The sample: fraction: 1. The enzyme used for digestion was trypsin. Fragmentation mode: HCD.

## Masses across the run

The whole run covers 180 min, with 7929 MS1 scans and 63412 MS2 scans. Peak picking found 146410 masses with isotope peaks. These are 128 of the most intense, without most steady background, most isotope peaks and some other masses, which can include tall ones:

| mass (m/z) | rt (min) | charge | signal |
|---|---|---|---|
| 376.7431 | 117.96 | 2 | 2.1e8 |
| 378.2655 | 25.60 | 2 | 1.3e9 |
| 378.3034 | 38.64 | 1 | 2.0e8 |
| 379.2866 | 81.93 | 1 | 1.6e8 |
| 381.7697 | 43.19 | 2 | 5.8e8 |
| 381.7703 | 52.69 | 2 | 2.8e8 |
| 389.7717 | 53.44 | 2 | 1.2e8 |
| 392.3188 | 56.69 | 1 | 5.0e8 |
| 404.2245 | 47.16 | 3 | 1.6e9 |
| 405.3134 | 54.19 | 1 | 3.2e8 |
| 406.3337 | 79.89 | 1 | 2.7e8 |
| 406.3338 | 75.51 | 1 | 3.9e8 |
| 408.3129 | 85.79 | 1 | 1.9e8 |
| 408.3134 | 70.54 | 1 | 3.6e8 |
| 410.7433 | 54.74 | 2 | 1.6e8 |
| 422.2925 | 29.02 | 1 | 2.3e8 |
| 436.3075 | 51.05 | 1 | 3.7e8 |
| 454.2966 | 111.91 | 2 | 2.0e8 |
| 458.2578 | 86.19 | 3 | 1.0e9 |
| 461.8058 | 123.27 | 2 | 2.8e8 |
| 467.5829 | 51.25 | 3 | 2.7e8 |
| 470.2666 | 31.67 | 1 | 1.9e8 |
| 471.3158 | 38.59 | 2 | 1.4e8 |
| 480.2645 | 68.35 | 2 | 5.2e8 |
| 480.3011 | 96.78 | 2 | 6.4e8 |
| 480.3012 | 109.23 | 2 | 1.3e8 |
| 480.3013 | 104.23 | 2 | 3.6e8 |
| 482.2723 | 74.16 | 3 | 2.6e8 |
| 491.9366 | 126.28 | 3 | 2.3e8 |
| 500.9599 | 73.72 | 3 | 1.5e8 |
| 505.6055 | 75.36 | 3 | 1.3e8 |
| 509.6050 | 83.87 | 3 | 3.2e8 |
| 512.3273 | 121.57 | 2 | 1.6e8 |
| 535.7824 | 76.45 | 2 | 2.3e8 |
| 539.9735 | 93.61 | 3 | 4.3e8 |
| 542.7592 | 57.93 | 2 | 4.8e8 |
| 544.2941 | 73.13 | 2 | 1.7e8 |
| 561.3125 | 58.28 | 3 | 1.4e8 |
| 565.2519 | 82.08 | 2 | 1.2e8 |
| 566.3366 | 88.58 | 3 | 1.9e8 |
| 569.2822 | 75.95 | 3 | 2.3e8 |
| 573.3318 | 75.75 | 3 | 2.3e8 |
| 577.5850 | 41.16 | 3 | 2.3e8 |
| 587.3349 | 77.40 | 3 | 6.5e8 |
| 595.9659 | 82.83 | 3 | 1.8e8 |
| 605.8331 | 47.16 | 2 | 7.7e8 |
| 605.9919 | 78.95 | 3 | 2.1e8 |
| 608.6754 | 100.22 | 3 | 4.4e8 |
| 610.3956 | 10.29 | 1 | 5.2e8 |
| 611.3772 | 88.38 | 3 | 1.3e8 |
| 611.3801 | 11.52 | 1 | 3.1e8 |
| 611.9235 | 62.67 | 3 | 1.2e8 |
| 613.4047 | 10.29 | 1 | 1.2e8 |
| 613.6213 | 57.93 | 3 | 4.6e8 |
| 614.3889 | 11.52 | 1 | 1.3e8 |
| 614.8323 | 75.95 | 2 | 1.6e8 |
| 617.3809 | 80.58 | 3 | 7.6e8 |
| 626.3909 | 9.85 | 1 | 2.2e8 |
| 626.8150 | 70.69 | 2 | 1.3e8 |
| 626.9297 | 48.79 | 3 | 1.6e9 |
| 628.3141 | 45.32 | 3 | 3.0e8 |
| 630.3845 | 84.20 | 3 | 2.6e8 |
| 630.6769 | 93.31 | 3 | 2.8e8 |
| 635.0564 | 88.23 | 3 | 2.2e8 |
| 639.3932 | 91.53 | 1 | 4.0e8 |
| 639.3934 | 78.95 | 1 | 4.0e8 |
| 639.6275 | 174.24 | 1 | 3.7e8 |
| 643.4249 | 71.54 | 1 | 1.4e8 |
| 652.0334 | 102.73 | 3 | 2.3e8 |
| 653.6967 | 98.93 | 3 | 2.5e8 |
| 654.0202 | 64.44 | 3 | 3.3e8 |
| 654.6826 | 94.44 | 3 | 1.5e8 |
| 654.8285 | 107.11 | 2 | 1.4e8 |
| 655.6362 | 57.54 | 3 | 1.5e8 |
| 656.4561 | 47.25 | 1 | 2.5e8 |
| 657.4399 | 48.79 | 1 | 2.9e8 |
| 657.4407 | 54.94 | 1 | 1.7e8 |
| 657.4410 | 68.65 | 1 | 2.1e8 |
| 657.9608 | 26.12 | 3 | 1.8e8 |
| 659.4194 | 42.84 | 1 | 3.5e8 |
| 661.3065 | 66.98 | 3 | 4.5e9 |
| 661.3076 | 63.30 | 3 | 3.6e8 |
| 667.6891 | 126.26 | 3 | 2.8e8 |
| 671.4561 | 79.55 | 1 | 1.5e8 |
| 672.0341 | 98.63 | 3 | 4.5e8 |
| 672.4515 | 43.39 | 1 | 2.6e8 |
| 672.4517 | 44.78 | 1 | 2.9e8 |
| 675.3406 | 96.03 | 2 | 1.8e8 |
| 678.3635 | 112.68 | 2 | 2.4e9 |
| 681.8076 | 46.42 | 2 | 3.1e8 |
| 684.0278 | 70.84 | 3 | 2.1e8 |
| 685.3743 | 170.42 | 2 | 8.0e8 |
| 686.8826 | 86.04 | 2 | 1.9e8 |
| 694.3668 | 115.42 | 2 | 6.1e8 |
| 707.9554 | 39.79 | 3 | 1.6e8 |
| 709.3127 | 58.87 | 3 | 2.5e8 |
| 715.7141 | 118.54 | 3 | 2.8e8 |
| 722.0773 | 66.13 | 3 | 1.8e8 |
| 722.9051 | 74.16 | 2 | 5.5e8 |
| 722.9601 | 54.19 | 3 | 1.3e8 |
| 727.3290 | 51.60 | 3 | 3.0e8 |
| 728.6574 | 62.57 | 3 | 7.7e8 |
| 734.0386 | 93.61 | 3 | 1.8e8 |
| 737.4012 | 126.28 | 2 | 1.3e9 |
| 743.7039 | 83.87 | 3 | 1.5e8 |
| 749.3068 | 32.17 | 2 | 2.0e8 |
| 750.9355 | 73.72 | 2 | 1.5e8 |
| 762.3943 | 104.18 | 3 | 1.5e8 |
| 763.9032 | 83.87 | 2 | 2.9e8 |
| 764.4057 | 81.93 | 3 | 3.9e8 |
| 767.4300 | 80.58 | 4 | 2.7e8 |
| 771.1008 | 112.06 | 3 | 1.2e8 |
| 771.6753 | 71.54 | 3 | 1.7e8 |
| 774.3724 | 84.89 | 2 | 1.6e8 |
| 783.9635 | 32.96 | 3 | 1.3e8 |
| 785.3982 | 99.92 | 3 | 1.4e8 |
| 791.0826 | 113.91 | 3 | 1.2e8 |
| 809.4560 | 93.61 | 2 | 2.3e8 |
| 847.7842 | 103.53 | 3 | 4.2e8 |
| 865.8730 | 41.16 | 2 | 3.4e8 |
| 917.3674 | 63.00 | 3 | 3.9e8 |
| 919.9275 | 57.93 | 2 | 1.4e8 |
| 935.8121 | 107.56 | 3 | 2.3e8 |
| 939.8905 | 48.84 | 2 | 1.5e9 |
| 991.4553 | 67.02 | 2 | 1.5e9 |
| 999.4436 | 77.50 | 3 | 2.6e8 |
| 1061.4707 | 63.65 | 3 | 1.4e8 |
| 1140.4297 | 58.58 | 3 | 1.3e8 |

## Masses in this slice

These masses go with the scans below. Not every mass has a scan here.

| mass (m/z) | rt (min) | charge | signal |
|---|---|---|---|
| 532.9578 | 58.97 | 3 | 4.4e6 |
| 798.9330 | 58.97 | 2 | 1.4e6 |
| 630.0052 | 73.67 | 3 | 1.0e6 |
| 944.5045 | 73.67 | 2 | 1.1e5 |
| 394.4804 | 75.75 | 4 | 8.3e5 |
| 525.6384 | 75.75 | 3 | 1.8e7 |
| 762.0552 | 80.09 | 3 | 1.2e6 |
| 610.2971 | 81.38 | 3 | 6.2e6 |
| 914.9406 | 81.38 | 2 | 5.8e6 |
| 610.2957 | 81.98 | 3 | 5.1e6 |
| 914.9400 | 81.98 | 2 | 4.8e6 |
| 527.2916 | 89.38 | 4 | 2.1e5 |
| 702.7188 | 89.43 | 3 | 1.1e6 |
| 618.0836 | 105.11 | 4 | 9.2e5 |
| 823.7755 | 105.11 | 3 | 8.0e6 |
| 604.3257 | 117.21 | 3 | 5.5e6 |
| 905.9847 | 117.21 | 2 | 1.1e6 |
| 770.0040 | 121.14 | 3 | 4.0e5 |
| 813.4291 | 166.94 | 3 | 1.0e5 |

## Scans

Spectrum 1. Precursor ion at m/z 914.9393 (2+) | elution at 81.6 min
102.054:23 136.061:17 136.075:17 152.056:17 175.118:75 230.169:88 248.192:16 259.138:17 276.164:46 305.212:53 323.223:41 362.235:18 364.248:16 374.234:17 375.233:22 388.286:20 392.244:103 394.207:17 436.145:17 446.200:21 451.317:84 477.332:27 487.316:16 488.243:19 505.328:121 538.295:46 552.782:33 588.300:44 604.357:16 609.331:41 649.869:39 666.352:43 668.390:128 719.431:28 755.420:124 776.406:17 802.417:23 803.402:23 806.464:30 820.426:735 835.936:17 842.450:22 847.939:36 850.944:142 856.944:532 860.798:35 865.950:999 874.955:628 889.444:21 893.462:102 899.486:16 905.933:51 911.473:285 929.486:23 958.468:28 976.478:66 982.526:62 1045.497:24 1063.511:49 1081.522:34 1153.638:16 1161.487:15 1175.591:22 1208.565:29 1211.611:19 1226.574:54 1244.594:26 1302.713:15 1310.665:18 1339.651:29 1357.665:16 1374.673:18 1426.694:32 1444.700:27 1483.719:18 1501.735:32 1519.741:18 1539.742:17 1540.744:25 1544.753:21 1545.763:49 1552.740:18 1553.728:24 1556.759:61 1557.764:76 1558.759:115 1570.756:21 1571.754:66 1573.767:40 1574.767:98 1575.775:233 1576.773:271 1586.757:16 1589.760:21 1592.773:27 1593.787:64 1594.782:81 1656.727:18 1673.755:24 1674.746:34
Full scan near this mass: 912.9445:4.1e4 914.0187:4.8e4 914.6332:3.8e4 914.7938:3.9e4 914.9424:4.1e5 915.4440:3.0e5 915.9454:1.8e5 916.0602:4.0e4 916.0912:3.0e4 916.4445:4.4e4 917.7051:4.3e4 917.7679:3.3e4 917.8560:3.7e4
Fragment ions: imm. Y = 136.075, y1 = 175.118, y2-NH3 = 259.138, y2 = 276.164, whole tag = 305.212, a1 = 364.248, y3 = 375.233, b1 = 392.244, int. PGGAY = 446.200, a2 = 477.332, b2-H2O = 487.316, b2 = 505.328, y4 = 538.295, y5 = 609.331, y6 = 666.352, b3 = 668.390, b4 = 755.420, y8-H2O = 802.417, y8-NH3 = 803.402, y8 = 820.426, b5 = 842.450, precursor-H3PO4++ = 865.950, y9-H3PO4 = 889.444, precursor-H2O++ = 905.933, b6-H3PO4 = 911.473, y10-H3PO4 = 976.478, y11-H3PO4 = 1063.511, y11 = 1161.487, y12-H3PO4 = 1226.574, y13-H3PO4 = 1339.651
Top candidate: [TMTpro]-SLYSSS[Phospho]PGGAYVTR 99%

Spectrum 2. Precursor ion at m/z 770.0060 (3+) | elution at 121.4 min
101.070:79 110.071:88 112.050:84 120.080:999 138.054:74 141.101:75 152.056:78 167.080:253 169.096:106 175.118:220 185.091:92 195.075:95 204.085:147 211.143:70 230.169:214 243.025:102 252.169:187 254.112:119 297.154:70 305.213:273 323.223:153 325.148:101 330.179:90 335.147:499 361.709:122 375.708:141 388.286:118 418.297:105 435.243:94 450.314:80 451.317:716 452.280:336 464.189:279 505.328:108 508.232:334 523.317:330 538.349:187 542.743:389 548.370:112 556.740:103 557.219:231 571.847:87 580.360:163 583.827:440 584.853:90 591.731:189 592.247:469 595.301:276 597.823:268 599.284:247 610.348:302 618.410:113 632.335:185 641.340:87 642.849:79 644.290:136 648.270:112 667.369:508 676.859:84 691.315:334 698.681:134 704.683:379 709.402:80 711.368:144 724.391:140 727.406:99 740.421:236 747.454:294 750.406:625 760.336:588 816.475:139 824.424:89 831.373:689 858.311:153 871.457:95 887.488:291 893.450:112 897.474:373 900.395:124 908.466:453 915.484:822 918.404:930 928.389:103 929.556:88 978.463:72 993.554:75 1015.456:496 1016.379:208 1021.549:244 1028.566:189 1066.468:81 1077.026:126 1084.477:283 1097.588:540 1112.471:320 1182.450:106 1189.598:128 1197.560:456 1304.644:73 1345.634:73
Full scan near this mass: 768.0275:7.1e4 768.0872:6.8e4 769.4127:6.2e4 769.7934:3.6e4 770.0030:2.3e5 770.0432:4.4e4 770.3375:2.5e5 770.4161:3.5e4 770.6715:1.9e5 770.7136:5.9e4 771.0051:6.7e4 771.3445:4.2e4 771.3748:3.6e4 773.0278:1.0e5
Fragment ions: imm. Q = 101.070, imm. F = 120.080, int. PS-H2O = 167.080, y1 = 175.118, int. PS = 185.091, whole tag = 305.213, y2 = 335.147, b1 = 452.280, y3 = 464.189, y9-H3PO4++ = 508.232, b2 = 523.317, y9++ = 557.219, y10-H3PO4++ = 591.731, y4 = 592.247, b3 = 610.348, y11-H3PO4++ = 648.270, b4 = 667.369, y5 = 691.315, b5-H2O = 750.406, y6-H3PO4 = 760.336, y7-H3PO4 = 831.373, y6 = 858.311, a6 = 887.488, b6-H2O = 897.474, b6 = 915.484, y8-H3PO4 = 918.404, y9-H3PO4 = 1015.456, y8 = 1016.379, b7 = 1028.566, b8-H3PO4 = 1097.588, y10-H3PO4 = 1182.450
Top candidate: [TMTpro]-FASGTFLS[Phospho]PSAS[Phospho]VQEC[Carbamidomethyl]R 99%

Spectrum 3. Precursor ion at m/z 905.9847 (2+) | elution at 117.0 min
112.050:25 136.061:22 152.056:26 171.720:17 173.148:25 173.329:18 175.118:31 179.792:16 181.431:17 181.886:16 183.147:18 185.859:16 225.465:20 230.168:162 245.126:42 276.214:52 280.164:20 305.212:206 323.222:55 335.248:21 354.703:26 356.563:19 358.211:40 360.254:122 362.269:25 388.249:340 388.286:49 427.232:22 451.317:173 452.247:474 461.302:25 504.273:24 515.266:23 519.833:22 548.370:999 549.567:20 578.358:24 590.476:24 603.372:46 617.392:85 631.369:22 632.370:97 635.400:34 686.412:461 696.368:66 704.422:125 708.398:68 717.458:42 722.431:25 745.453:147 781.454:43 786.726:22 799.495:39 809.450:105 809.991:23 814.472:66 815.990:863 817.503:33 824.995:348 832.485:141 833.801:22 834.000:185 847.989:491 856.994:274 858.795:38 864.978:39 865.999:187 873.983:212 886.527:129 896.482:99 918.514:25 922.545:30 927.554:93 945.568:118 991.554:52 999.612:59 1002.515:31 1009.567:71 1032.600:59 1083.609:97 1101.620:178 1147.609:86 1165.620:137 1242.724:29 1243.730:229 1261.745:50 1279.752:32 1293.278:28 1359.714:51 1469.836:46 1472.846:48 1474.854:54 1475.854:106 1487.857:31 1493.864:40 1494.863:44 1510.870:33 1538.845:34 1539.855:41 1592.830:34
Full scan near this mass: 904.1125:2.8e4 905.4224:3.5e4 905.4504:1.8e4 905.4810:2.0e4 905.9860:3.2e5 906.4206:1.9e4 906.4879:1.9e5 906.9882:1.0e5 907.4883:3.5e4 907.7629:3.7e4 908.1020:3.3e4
Fragment ions: whole tag = 305.212, int. PFL = 358.211, y1 = 451.317, b1 = 452.247, y2 = 548.370, y3-H3PO4 = 617.392, y9-H3PO4++ = 631.369, b3-CH4SO = 632.370, b3 = 696.368, y4-H3PO4 = 704.422, b4-CH4SO = 745.453, a4 = 781.454, b4 = 809.450, y5-H3PO4 = 817.503, b5-CH4SO = 832.485, precursor-H3PO4++ = 856.994, precursor-CH4SO++ = 873.983, b5 = 896.482, b6-CH4SO = 945.568, b6-H2O = 991.554, y6 = 1002.515, b6 = 1009.567, b7-CH4SO = 1032.600, b8-H3PO4 = 1165.620, y9-H3PO4 = 1261.745, y9 = 1359.714
Top candidate: [TMTpro]-M[Oxidation]PFLSISS[Phospho]PK[TMTpro] 55% / [TMTpro]-M[Oxidation]PFLSIS[Phospho]SPK[TMTpro] 40%
The doubt is over which residue is modified.

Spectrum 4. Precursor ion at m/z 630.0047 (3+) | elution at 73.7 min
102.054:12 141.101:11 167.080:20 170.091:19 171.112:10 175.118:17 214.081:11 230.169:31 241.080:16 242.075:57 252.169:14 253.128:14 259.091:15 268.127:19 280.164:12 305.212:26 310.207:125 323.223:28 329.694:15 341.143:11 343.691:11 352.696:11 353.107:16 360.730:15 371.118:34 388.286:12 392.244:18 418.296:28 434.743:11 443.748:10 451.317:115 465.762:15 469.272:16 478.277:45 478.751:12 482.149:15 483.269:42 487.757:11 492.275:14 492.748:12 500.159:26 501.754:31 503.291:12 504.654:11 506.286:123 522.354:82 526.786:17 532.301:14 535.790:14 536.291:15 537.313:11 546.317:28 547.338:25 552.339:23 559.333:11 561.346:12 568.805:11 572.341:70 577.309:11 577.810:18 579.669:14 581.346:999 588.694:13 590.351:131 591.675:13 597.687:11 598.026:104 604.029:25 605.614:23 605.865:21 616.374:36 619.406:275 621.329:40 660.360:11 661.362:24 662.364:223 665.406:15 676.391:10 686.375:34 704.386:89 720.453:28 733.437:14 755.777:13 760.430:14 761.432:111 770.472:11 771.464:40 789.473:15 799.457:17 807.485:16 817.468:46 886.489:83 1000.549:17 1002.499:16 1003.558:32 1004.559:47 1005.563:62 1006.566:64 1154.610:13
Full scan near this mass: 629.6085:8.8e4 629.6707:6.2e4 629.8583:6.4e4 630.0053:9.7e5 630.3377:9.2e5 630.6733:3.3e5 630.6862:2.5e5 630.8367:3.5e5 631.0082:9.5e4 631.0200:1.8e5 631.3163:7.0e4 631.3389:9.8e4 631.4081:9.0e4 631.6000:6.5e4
Fragment ions: whole tag = 305.212, y3++ = 310.207, y4++ = 360.730, b1 = 392.244, y1 = 451.317, b2 = 506.286, y2 = 522.354, y3 = 619.406, a4 = 676.391, b4-H2O = 686.375, b4 = 704.386, y4 = 720.453, y5-H2O = 789.473, b5-H2O = 799.457, y5 = 807.485, b5 = 817.468, b6-H3PO4 = 886.489
Top candidate: [TMTpro]-SNPTLS[Phospho]PSTPAK[TMTpro] 99%

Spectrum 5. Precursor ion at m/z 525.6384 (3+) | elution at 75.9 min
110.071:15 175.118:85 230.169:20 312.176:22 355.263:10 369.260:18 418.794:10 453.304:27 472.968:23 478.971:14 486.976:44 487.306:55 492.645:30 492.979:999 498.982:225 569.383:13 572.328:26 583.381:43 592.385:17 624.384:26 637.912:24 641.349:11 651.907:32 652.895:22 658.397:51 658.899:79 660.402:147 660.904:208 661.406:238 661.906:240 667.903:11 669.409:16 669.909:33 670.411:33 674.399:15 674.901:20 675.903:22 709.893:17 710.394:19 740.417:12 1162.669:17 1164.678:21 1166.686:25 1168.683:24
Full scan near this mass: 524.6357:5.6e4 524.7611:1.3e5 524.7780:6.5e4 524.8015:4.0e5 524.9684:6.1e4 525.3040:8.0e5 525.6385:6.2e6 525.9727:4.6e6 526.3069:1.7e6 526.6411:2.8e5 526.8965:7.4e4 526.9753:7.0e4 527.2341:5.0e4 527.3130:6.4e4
Fragment ions: imm. H = 110.071, y1 = 175.118, y2 = 312.176, b1++ = 369.260, b2++ = 418.794, b3-H3PO4++ = 453.304, precursor-H3PO4+++ = 492.979, y4 = 572.328, b5-H3PO4++ = 583.381, y5-H3PO4 = 641.349, b6-H3PO4++ = 651.907, y6-H3PO4 = 740.417
Top candidate: [TMTpro]-K[TMTpro]VS[Phospho]FLHR 90%

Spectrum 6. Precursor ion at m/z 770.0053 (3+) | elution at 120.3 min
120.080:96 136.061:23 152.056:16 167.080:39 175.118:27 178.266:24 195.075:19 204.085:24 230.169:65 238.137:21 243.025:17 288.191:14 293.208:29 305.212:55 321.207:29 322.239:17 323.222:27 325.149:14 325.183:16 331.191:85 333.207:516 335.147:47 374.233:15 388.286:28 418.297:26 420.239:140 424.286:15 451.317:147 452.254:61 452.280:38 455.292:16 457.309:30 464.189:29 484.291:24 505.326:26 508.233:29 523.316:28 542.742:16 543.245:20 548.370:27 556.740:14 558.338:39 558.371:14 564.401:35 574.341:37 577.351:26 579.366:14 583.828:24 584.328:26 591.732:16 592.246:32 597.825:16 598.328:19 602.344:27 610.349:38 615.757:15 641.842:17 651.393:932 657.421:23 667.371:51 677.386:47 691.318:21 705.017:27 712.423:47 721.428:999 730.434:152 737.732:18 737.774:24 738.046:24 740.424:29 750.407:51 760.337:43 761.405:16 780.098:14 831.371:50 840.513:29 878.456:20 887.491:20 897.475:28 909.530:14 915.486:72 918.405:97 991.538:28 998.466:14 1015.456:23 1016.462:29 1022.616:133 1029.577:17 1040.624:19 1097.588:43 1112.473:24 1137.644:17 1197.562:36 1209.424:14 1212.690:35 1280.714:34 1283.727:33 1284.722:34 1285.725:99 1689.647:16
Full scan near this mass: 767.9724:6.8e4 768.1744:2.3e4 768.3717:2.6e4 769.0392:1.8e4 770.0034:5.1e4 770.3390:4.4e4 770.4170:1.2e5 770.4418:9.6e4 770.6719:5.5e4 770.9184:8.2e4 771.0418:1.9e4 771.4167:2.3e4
The same precursor as scan 2. Shared peaks include that scan's b3, b4, b6, y1, y2, y3, y4 and y5.
Fragment ions: imm. F = 120.080, y1 = 175.118, whole tag = 305.212, y2 = 335.147, a1 = 424.286, b1 = 452.280, y3 = 464.189, y9-H3PO4++ = 508.233, b2 = 523.316, y10-H3PO4++ = 591.732, y4 = 592.246, b3 = 610.349, b4 = 667.371, y5 = 691.318, b5-H2O = 750.407, y6-H3PO4 = 760.337, y7-H3PO4 = 831.371, a6 = 887.491, b6-H2O = 897.475, b6 = 915.486, y8-H3PO4 = 918.405, y9-H3PO4 = 1015.456, y9-H3PO4 13C = 1016.462, b8-H3PO4 = 1097.588
Top candidate: [TMTpro]-FASGTFLS[Phospho]PSAS[Phospho]VQEC[Carbamidomethyl]R 90%

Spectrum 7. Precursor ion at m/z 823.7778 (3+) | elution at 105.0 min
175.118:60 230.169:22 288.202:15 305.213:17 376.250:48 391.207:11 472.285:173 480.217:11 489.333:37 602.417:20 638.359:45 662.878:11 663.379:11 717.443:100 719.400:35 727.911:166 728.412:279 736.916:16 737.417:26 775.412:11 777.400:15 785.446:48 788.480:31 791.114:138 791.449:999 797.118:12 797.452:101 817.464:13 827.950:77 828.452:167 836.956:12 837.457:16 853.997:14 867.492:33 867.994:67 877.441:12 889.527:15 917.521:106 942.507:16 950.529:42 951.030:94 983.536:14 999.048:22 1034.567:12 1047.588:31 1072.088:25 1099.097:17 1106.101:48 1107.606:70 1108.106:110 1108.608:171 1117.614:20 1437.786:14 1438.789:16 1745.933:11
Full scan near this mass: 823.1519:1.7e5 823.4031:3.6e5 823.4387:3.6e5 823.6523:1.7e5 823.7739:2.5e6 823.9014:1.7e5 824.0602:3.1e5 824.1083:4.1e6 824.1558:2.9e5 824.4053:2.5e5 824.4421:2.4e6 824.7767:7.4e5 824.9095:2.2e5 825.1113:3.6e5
Fragment ions: y1 = 175.118, y2 = 288.202, whole tag = 305.213, b1 = 376.250, y4 = 472.285, b2 = 489.333, b3 = 602.417, y6-H3PO4 = 638.359, b10++ = 662.878, b10++ 13C = 663.379, b4 = 717.443, y14-H3PO4++ = 727.911, y14-H3PO4++ 13C = 728.412, b5 = 788.480, precursor-H3PO4+++ = 791.114, y16-H3PO4++ = 827.950, b14++ = 867.492, b14++ 13C = 867.994, a6 = 889.527, b6 = 917.521, y9-H3PO4 = 950.529, b17-H3PO4++ = 999.048, y10-H3PO4 = 1047.588
Top candidate: [TMTpro]-AILDAEPGPRPALQPS[Phospho]PSIR 95%

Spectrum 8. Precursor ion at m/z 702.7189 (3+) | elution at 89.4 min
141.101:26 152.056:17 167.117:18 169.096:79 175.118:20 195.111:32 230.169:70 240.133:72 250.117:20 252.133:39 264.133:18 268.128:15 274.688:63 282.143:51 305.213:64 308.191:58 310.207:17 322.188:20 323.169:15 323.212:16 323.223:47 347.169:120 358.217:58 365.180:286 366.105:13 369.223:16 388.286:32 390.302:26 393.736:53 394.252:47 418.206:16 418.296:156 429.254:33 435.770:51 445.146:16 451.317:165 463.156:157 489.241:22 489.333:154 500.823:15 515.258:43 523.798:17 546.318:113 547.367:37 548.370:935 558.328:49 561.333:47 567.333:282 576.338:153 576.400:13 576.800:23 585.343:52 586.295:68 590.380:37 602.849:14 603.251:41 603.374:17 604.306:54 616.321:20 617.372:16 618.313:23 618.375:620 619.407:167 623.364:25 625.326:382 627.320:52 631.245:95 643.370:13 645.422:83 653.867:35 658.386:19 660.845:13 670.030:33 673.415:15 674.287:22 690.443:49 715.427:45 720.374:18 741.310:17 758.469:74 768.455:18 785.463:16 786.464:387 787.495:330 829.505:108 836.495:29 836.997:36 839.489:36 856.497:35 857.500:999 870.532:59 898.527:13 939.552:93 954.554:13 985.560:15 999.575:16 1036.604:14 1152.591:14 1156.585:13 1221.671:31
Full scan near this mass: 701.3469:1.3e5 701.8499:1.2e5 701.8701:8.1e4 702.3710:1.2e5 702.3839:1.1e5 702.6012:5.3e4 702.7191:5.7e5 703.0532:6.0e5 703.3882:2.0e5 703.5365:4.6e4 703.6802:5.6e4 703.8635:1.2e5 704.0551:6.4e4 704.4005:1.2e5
Fragment ions: int. PA-CO = 141.101, int. PP-CO = 167.117, int. PA = 169.096, int. PP = 195.111, int. PAA = 240.133, int. PPS-H2O = 264.133, y2++ = 274.688, int. PPS = 282.143, whole tag = 305.213, y3++ = 310.207, int. PST[Phospho] = 366.105, a1 = 390.302, y5++ = 394.252, b1 = 418.296, y6-H3PO4++ = 435.770, y1 = 451.317, int. PPST[Phospho] = 463.156, b2 = 489.333, y2 = 548.370, y9-H3PO4++ = 576.338, y8++ = 576.800, a3 = 590.380, y9-H2O++ = 616.321, b3 = 618.375, y3 = 619.407, y9++ = 625.326, int. PPST[Phospho]PA = 631.245, y10++ = 660.845, y4-NH3 = 673.415, y4 = 690.443, b4 = 715.427, a5 = 758.469, b5-H2O = 768.455, b5 = 786.464, y5 = 787.495, a6 = 829.505, b6-H2O = 839.489, b6 = 857.500, y6-H3PO4 = 870.532, b7 = 954.554, y8 = 1152.591, b10-H3PO4 = 1221.671
Top candidate: [TMTpro]-LAEPAAPPST[Phospho]PAAPK[TMTpro] 95%

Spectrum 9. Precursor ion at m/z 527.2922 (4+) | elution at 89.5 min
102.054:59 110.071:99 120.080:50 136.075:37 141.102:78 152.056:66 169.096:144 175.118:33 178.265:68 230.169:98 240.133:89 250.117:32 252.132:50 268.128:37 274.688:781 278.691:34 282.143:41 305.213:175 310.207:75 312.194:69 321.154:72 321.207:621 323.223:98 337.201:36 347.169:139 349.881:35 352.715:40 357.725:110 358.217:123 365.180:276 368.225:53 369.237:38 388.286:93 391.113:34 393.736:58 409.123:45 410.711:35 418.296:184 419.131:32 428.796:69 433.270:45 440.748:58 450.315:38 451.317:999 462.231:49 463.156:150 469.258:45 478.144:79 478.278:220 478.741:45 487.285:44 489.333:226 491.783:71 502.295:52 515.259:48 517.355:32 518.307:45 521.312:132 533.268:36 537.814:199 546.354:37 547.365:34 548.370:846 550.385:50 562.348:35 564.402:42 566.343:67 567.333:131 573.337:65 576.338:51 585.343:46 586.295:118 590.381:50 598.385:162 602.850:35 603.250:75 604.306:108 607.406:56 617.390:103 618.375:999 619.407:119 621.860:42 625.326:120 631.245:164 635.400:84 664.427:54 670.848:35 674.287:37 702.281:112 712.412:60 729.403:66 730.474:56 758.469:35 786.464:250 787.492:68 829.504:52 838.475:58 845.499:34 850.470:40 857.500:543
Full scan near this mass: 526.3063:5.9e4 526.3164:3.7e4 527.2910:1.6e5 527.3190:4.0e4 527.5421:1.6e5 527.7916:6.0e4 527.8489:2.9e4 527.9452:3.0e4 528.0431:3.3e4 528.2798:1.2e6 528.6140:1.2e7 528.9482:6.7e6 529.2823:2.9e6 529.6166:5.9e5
The same neutral mass as scan 8, at another charge and at about the same time. Shared peaks include scan 8's b6, y1, y2, y2++, y3, y3++, y5 and y9++.
Fragment ions: imm. E = 102.054, int. PA-CO = 141.102, int. PA = 169.096, int. PAA = 240.133, y2++ = 274.688, int. PPS = 282.143, whole tag = 305.213, y3++ = 310.207, b1 = 418.296, y1 = 451.317, int. PPST[Phospho] = 463.156, b2 = 489.333, y2 = 548.370, y9-H3PO4++ = 576.338, a3 = 590.381, b3 = 618.375, y3 = 619.407, y9++ = 625.326, int. PPST[Phospho]PA = 631.245, a5 = 758.469, b5 = 786.464, y5 = 787.492, a6 = 829.504, b6 = 857.500
Top candidate: [TMTpro]-LAEPAAPPST[Phospho]PAAPK[TMTpro] 65% / [TMTpro]-LAEPAAPPS[Phospho]TPAAPK[TMTpro] 35%
The doubt is over which residue is modified.

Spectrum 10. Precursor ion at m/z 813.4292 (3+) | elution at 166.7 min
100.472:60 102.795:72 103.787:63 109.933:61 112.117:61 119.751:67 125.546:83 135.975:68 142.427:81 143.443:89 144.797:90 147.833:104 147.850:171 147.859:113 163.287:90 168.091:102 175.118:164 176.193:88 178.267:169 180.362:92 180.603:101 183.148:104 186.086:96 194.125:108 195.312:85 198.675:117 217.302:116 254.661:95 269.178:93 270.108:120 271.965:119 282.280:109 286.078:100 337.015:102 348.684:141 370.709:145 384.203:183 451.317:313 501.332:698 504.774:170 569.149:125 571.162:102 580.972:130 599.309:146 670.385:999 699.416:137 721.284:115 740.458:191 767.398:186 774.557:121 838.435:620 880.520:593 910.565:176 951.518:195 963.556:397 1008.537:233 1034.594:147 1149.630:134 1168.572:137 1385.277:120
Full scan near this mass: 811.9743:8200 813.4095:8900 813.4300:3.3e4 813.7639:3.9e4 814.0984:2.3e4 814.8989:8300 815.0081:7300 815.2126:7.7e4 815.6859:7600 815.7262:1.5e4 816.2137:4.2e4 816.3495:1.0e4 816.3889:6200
Fragment ions: y1 = 175.118, int. AN = 186.086, int. PGD = 270.108, b2-H3PO4 = 501.332, b2 = 599.309, y6 = 670.385, b5-H3PO4 = 740.458, b4 = 767.398, b5 = 838.435, y8 = 880.520, b7-H3PO4 = 910.565, b6 = 951.518, y9-H3PO4 = 963.556, b7 = 1008.537, y10-H3PO4 = 1034.594
Top candidate: [TMTpro]-LT[Phospho]PAAIGIANAT[Phospho]PIPGDLLR 98%

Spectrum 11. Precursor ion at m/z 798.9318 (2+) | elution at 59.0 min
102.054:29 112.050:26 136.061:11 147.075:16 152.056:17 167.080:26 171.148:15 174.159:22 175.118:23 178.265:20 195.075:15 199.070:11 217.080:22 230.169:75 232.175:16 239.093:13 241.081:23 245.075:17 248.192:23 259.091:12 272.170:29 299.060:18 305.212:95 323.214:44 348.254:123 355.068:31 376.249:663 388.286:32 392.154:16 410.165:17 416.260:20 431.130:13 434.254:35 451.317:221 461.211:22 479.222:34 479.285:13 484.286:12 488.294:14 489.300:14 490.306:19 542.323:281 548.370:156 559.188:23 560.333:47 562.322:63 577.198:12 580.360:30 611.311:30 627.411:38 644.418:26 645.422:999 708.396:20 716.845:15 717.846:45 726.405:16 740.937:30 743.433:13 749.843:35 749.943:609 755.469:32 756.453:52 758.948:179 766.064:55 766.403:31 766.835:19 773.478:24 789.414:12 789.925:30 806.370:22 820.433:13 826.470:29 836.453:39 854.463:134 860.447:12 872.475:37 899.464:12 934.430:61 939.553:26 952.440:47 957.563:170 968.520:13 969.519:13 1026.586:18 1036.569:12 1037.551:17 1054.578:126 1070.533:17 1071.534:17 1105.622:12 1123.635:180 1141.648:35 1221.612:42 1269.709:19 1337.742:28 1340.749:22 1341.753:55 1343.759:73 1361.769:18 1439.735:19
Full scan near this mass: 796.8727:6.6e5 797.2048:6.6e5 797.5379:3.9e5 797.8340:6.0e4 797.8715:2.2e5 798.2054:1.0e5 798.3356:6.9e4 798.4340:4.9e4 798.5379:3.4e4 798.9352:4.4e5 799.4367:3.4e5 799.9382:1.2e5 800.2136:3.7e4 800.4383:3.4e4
Fragment ions: whole tag = 305.212, a1 = 348.254, b1 = 376.249, y1 = 451.317, y6++ = 479.285, b3-H3PO4 = 542.323, y2 = 548.370, y8-H3PO4++ = 562.322, int. PS[Phospho]PSQ = 577.198, y8++ = 611.311, y3-H2O = 627.411, y3 = 645.422, b5-H3PO4 = 726.405, precursor-H3PO4++ = 749.943, y4-H2O = 755.469, y4-NH3 = 756.453, y4 = 773.478, precursor-H2O++ = 789.925, b5-H2O = 806.370, b6-H3PO4 = 854.463, b6-H2O = 934.430, y6-H2O = 939.553, b6 = 952.440, y6 = 957.563, y7-H3PO4 = 1026.586, y8-H3PO4 = 1123.635, y8 = 1221.612
Top candidate: [TMTpro]-APS[Phospho]PSQPPK[TMTpro] 99%

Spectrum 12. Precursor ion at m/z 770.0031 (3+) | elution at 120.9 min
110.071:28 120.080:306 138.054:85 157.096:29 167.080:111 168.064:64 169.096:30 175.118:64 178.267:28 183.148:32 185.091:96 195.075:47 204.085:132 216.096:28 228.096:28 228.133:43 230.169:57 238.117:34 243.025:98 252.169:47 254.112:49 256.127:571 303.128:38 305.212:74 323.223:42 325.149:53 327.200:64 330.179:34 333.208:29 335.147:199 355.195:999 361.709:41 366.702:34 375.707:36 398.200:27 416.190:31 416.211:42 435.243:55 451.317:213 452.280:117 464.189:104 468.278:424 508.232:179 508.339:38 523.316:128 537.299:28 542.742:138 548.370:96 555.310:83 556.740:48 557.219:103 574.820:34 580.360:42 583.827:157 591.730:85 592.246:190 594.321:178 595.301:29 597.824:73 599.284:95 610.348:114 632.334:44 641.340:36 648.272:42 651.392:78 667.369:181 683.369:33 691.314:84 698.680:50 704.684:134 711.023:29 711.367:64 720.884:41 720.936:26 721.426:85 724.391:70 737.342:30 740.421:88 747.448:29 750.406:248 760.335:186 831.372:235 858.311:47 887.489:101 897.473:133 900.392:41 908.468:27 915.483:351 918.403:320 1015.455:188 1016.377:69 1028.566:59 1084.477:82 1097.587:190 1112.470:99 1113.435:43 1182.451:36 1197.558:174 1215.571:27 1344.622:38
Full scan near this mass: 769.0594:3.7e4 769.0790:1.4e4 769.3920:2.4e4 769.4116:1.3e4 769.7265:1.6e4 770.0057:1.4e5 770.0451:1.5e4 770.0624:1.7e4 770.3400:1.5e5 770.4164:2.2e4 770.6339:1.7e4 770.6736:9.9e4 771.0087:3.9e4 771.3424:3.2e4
Same precursor as scan 6. The peaks in common include scan 6's b3, b4, b6, y1, y2, y3, y4 and y5.
Fragment ions: imm. F = 120.080, y1 = 175.118, int. ASG = 216.096, int. PSA-H2O = 238.117, int. PSA = 256.127, whole tag = 305.212, y2 = 335.147, y7-H3PO4++ = 416.190, b1 = 452.280, y3 = 464.189, y9-H3PO4++ = 508.232, b2 = 523.316, y9++ = 557.219, y10-H3PO4++ = 591.730, y4 = 592.246, b3 = 610.348, y11-H3PO4++ = 648.272, b4 = 667.369, y5 = 691.314, precursor-H3PO4+++ = 737.342, b5-H2O = 750.406, y6-H3PO4 = 760.335, y7-H3PO4 = 831.372, y6 = 858.311, a6 = 887.489, b6-H2O = 897.473, b6 = 915.483, y8-H3PO4 = 918.403, y9-H3PO4 = 1015.455, y8 = 1016.377, b7 = 1028.566, b8-H3PO4 = 1097.587, y9 = 1113.435, y10-H3PO4 = 1182.451
Top candidate: [TMTpro]-FASGTFLS[Phospho]PSAS[Phospho]VQEC[Carbamidomethyl]R 99%

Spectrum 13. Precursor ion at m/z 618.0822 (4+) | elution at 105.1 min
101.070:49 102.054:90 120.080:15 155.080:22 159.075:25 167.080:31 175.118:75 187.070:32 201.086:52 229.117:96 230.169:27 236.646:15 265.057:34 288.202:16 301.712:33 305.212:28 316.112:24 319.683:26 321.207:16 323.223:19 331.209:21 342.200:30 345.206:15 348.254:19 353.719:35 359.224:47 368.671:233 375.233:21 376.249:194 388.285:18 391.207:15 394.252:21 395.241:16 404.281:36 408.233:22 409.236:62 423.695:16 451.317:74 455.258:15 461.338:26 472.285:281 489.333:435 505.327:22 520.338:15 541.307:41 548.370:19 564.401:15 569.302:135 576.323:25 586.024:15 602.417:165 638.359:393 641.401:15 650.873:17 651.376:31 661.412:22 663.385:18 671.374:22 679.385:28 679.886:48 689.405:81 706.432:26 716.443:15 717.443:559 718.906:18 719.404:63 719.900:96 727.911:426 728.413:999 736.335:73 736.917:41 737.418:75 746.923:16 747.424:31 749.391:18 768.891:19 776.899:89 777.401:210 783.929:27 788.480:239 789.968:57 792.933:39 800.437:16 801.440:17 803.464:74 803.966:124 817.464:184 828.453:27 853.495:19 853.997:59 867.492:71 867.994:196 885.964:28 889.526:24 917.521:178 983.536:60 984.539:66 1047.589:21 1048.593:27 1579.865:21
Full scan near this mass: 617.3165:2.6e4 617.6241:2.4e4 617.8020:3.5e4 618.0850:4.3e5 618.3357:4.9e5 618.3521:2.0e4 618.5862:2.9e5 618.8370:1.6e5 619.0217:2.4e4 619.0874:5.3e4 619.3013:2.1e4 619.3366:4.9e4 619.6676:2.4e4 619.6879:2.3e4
The same neutral mass as scan 7, at another charge and at about the same time. The peaks in common include that scan's b3, b4, b5, b6, b14++, y1, y2 and y4.
Fragment ions: imm. Q = 101.070, imm. E = 102.054, int. PG = 155.080, int. DA-CO = 159.075, y1 = 175.118, int. DA = 187.070, int. AE = 201.086, int. LD = 229.117, y4++ = 236.646, int. PS[Phospho] = 265.057, y2 = 288.202, whole tag = 305.212, int. DAE = 316.112, y6-H3PO4++ = 319.683, int. ILD = 342.200, a1 = 348.254, y6++ = 368.671, y3 = 375.233, b1 = 376.249, int. PGPR = 408.233, y7-H2O++ = 423.695, y4-NH3 = 455.258, a2 = 461.338, y4 = 472.285, b2 = 489.333, y5-H3PO4 = 541.307, int. PGPRPA = 576.323, b3 = 602.417, y6-H3PO4 = 638.359, y12-H3PO4++ = 650.873, y13-H3PO4++ = 679.385, b4 = 717.443, y14-H3PO4++ = 727.911, y6 = 736.335, b12++ = 746.923, y14++ = 776.899, b5 = 788.480, b13++ = 803.464, b13++ 13C = 803.966, b14++ = 867.492, a6 = 889.526, b6 = 917.521, y10-H3PO4 = 1047.589, y10-H3PO4 13C = 1048.593
Top candidate: [TMTpro]-AILDAEPGPRPALQPS[Phospho]PSIR 99%

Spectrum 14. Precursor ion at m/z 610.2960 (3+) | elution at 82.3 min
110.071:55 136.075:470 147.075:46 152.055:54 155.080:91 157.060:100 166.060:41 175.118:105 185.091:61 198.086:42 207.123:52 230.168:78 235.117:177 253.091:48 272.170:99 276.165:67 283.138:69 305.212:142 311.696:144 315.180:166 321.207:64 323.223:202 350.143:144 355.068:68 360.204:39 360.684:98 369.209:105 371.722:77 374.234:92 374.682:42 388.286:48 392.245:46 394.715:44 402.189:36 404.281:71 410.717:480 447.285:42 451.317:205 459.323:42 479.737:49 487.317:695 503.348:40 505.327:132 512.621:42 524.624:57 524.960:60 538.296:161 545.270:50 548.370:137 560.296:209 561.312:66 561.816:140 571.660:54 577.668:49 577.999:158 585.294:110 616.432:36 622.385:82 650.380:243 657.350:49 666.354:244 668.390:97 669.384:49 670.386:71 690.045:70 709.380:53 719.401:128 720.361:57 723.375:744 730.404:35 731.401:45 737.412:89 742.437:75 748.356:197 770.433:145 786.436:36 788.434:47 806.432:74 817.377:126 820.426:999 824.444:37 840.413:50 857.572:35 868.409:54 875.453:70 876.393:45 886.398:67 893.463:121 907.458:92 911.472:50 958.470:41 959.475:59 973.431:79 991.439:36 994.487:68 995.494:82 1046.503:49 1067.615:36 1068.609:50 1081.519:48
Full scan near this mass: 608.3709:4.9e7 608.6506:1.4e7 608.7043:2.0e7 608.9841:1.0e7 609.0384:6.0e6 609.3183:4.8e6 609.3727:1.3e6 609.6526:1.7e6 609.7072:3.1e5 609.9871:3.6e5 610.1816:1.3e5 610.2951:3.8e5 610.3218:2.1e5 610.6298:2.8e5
The same neutral mass as scan 1, at another charge. A modification may sit on another residue here, which would move the fragments between the two sites. Recurring here: that scan's y1, y2, y4, y6 and y8.
Fragment ions: imm. Y = 136.075, int. PG = 155.080, y1 = 175.118, int. SP = 185.091, y2 = 276.165, int. PGGA = 283.138, whole tag = 305.212, y8++ = 410.717, b2-H3PO4 = 487.317, y4 = 538.296, int. PGGAYV = 545.270, b2 = 585.294, b3-H3PO4 = 650.380, y6 = 666.354, a3 = 720.361, y7 = 723.375, b4-H3PO4 = 737.412, b3 = 748.356, b4-H2O = 817.377, y8 = 820.426, b5-H3PO4 = 824.444, y9 = 907.458, b6-H3PO4 = 911.472, b6-H2O = 991.439, y10 = 994.487, y10 13C = 995.494, y11 = 1081.519
Top candidate: [TMTpro]-S[Phospho]LYSSSPGGAYVTR 99%

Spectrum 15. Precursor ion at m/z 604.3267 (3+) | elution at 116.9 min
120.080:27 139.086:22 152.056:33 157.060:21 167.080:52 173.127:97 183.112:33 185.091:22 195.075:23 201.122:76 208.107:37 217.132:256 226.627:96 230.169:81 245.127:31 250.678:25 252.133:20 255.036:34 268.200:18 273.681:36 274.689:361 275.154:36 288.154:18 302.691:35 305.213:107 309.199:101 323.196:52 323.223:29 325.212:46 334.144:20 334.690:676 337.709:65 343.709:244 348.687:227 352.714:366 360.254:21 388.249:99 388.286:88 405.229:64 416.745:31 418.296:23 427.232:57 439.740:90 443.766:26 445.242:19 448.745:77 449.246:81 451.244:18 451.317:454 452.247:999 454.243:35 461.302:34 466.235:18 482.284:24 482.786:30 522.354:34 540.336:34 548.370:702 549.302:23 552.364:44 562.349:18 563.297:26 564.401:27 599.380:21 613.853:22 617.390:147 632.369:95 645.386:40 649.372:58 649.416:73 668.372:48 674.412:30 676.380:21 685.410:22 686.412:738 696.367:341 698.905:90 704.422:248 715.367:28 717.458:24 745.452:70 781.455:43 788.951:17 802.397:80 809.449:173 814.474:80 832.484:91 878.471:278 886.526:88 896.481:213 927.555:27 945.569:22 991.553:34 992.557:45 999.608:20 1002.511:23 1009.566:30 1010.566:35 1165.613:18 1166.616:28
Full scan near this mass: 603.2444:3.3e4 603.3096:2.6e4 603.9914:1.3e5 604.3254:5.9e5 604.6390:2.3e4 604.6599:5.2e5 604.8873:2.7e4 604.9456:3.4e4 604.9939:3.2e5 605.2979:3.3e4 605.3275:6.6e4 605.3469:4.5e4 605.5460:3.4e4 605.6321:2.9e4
Fragment ions: imm. F = 120.080, int. LS-CO = 173.127, int. LS-H2O = 183.112, int. LS = 201.122, int. PF-CO = 217.132, int. PF = 245.127, int. SS[Phospho] = 255.036, y2++ = 274.689, int. SIS = 288.154, whole tag = 305.213, y3-H3PO4++ = 309.199, y4-H3PO4++ = 352.714, int. PFLS = 445.242, y1 = 451.317, b1 = 452.247, y2 = 548.370, b2 = 549.302, y3-H3PO4 = 617.390, b3-CH4SO = 632.369, a3 = 668.372, b3 = 696.367, y4-H3PO4 = 704.422, y3 = 715.367, b4-CH4SO = 745.452, a4 = 781.455, y4 = 802.397, b4 = 809.449, b5-CH4SO = 832.484, b5-H2O = 878.471, b5 = 896.481, b6-CH4SO = 945.569, b6-H2O = 991.553, y6 = 1002.511, b6 = 1009.566, b6 13C = 1010.566, b8-H3PO4 = 1165.613
Top candidate: [TMTpro]-M[Oxidation]PFLSISS[Phospho]PK[TMTpro] 99%

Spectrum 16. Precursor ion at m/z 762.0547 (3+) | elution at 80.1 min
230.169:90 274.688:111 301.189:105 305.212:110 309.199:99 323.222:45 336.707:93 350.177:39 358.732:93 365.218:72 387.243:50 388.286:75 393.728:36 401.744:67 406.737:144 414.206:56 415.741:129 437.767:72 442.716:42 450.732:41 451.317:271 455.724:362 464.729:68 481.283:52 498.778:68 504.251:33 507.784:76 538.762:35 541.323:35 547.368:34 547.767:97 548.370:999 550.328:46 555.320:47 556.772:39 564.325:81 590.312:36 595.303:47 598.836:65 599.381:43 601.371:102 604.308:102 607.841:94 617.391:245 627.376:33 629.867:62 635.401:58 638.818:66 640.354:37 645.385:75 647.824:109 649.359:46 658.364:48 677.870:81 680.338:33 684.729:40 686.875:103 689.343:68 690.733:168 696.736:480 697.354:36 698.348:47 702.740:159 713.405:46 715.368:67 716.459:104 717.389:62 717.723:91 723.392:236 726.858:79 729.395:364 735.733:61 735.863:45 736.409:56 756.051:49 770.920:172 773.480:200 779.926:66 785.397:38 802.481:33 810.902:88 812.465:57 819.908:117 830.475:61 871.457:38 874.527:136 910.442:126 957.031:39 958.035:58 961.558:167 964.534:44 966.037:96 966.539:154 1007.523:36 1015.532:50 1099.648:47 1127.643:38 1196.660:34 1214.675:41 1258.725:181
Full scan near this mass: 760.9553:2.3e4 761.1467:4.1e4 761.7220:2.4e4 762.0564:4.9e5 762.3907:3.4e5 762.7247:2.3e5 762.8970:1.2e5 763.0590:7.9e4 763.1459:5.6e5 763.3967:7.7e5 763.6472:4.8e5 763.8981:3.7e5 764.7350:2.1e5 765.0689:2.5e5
Fragment ions: y2++ = 274.688, b3-H3PO4++ = 301.189, whole tag = 305.212, y3-H3PO4++ = 309.199, b4-H3PO4++ = 336.707, b3++ = 350.177, y4-H3PO4++ = 358.732, b5-H3PO4++ = 365.218, y5-H3PO4++ = 387.243, b5++ = 414.206, b6-H3PO4++ = 415.741, y6-H3PO4++ = 437.767, y1 = 451.317, b6-H2O++ = 455.724, b6++ = 464.729, y7-H3PO4++ = 481.283, b7-H2O++ = 504.251, b8-H3PO4++ = 507.784, b8-H2O++ = 547.767, y2 = 548.370, b8++ = 556.772, b9-H3PO4++ = 564.325, b3-H3PO4 = 601.371, b9-H2O++ = 604.308, b10-H3PO4++ = 607.841, y3-H3PO4 = 617.391, y10-H3PO4++ = 629.867, b10-H2O++ = 647.824, b11-H3PO4++ = 658.364, b12-H3PO4++ = 686.875, y3-H2O = 697.354, y3 = 715.368, y4-H3PO4 = 716.459, b12-H2O++ = 726.858, precursor-H3PO4+++ = 729.395, b12++ = 735.863, b13-H3PO4++ = 736.409, precursor-H2O+++ = 756.051, y5-H3PO4 = 773.480, b13++ = 785.397, b14-H3PO4++ = 819.908, b6-H3PO4 = 830.475, y5 = 871.457, y6-H3PO4 = 874.527, b6-H2O = 910.442, y7-H3PO4 = 961.558, b9-H3PO4 = 1127.643, b10-H3PO4 = 1214.675, y10-H3PO4 = 1258.725
Top candidate: [TMTpro]-RAS[Phospho]AGTPSLSTGVS[Phospho]PK[TMTpro] 98%

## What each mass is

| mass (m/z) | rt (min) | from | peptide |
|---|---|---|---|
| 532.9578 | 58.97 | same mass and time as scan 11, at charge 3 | [TMTpro]-APS[Phospho]PSQPPK[TMTpro] |
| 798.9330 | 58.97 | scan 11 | [TMTpro]-APS[Phospho]PSQPPK[TMTpro] |
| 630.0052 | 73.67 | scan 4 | [TMTpro]-SNPTLS[Phospho]PSTPAK[TMTpro] |
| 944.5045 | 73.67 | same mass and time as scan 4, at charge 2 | [TMTpro]-SNPTLS[Phospho]PSTPAK[TMTpro] |
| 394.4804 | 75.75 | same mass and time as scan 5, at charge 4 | [TMTpro]-K[TMTpro]VS[Phospho]FLHR |
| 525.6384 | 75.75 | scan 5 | [TMTpro]-K[TMTpro]VS[Phospho]FLHR |
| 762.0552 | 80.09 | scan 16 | [TMTpro]-RAS[Phospho]AGTPSLSTGVS[Phospho]PK[TMTpro] |
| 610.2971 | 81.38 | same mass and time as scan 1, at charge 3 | [TMTpro]-SLYSSS[Phospho]PGGAYVTR |
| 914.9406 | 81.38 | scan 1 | [TMTpro]-SLYSSS[Phospho]PGGAYVTR |
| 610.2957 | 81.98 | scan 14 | [TMTpro]-S[Phospho]LYSSSPGGAYVTR |
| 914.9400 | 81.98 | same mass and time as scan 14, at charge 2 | [TMTpro]-S[Phospho]LYSSSPGGAYVTR |
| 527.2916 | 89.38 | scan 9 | [TMTpro]-LAEPAAPPST[Phospho]PAAPK[TMTpro] (site uncertain) |
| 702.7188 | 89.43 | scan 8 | [TMTpro]-LAEPAAPPST[Phospho]PAAPK[TMTpro] |
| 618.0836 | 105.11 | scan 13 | [TMTpro]-AILDAEPGPRPALQPS[Phospho]PSIR |
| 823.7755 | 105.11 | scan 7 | [TMTpro]-AILDAEPGPRPALQPS[Phospho]PSIR |
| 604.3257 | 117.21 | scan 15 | [TMTpro]-M[Oxidation]PFLSISS[Phospho]PK[TMTpro] |
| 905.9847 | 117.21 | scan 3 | [TMTpro]-M[Oxidation]PFLSISS[Phospho]PK[TMTpro] (site uncertain) |
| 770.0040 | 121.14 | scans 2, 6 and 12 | [TMTpro]-FASGTFLS[Phospho]PSAS[Phospho]VQEC[Carbamidomethyl]R |
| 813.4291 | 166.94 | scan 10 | [TMTpro]-LT[Phospho]PAAIGIANAT[Phospho]PIPGDLLR |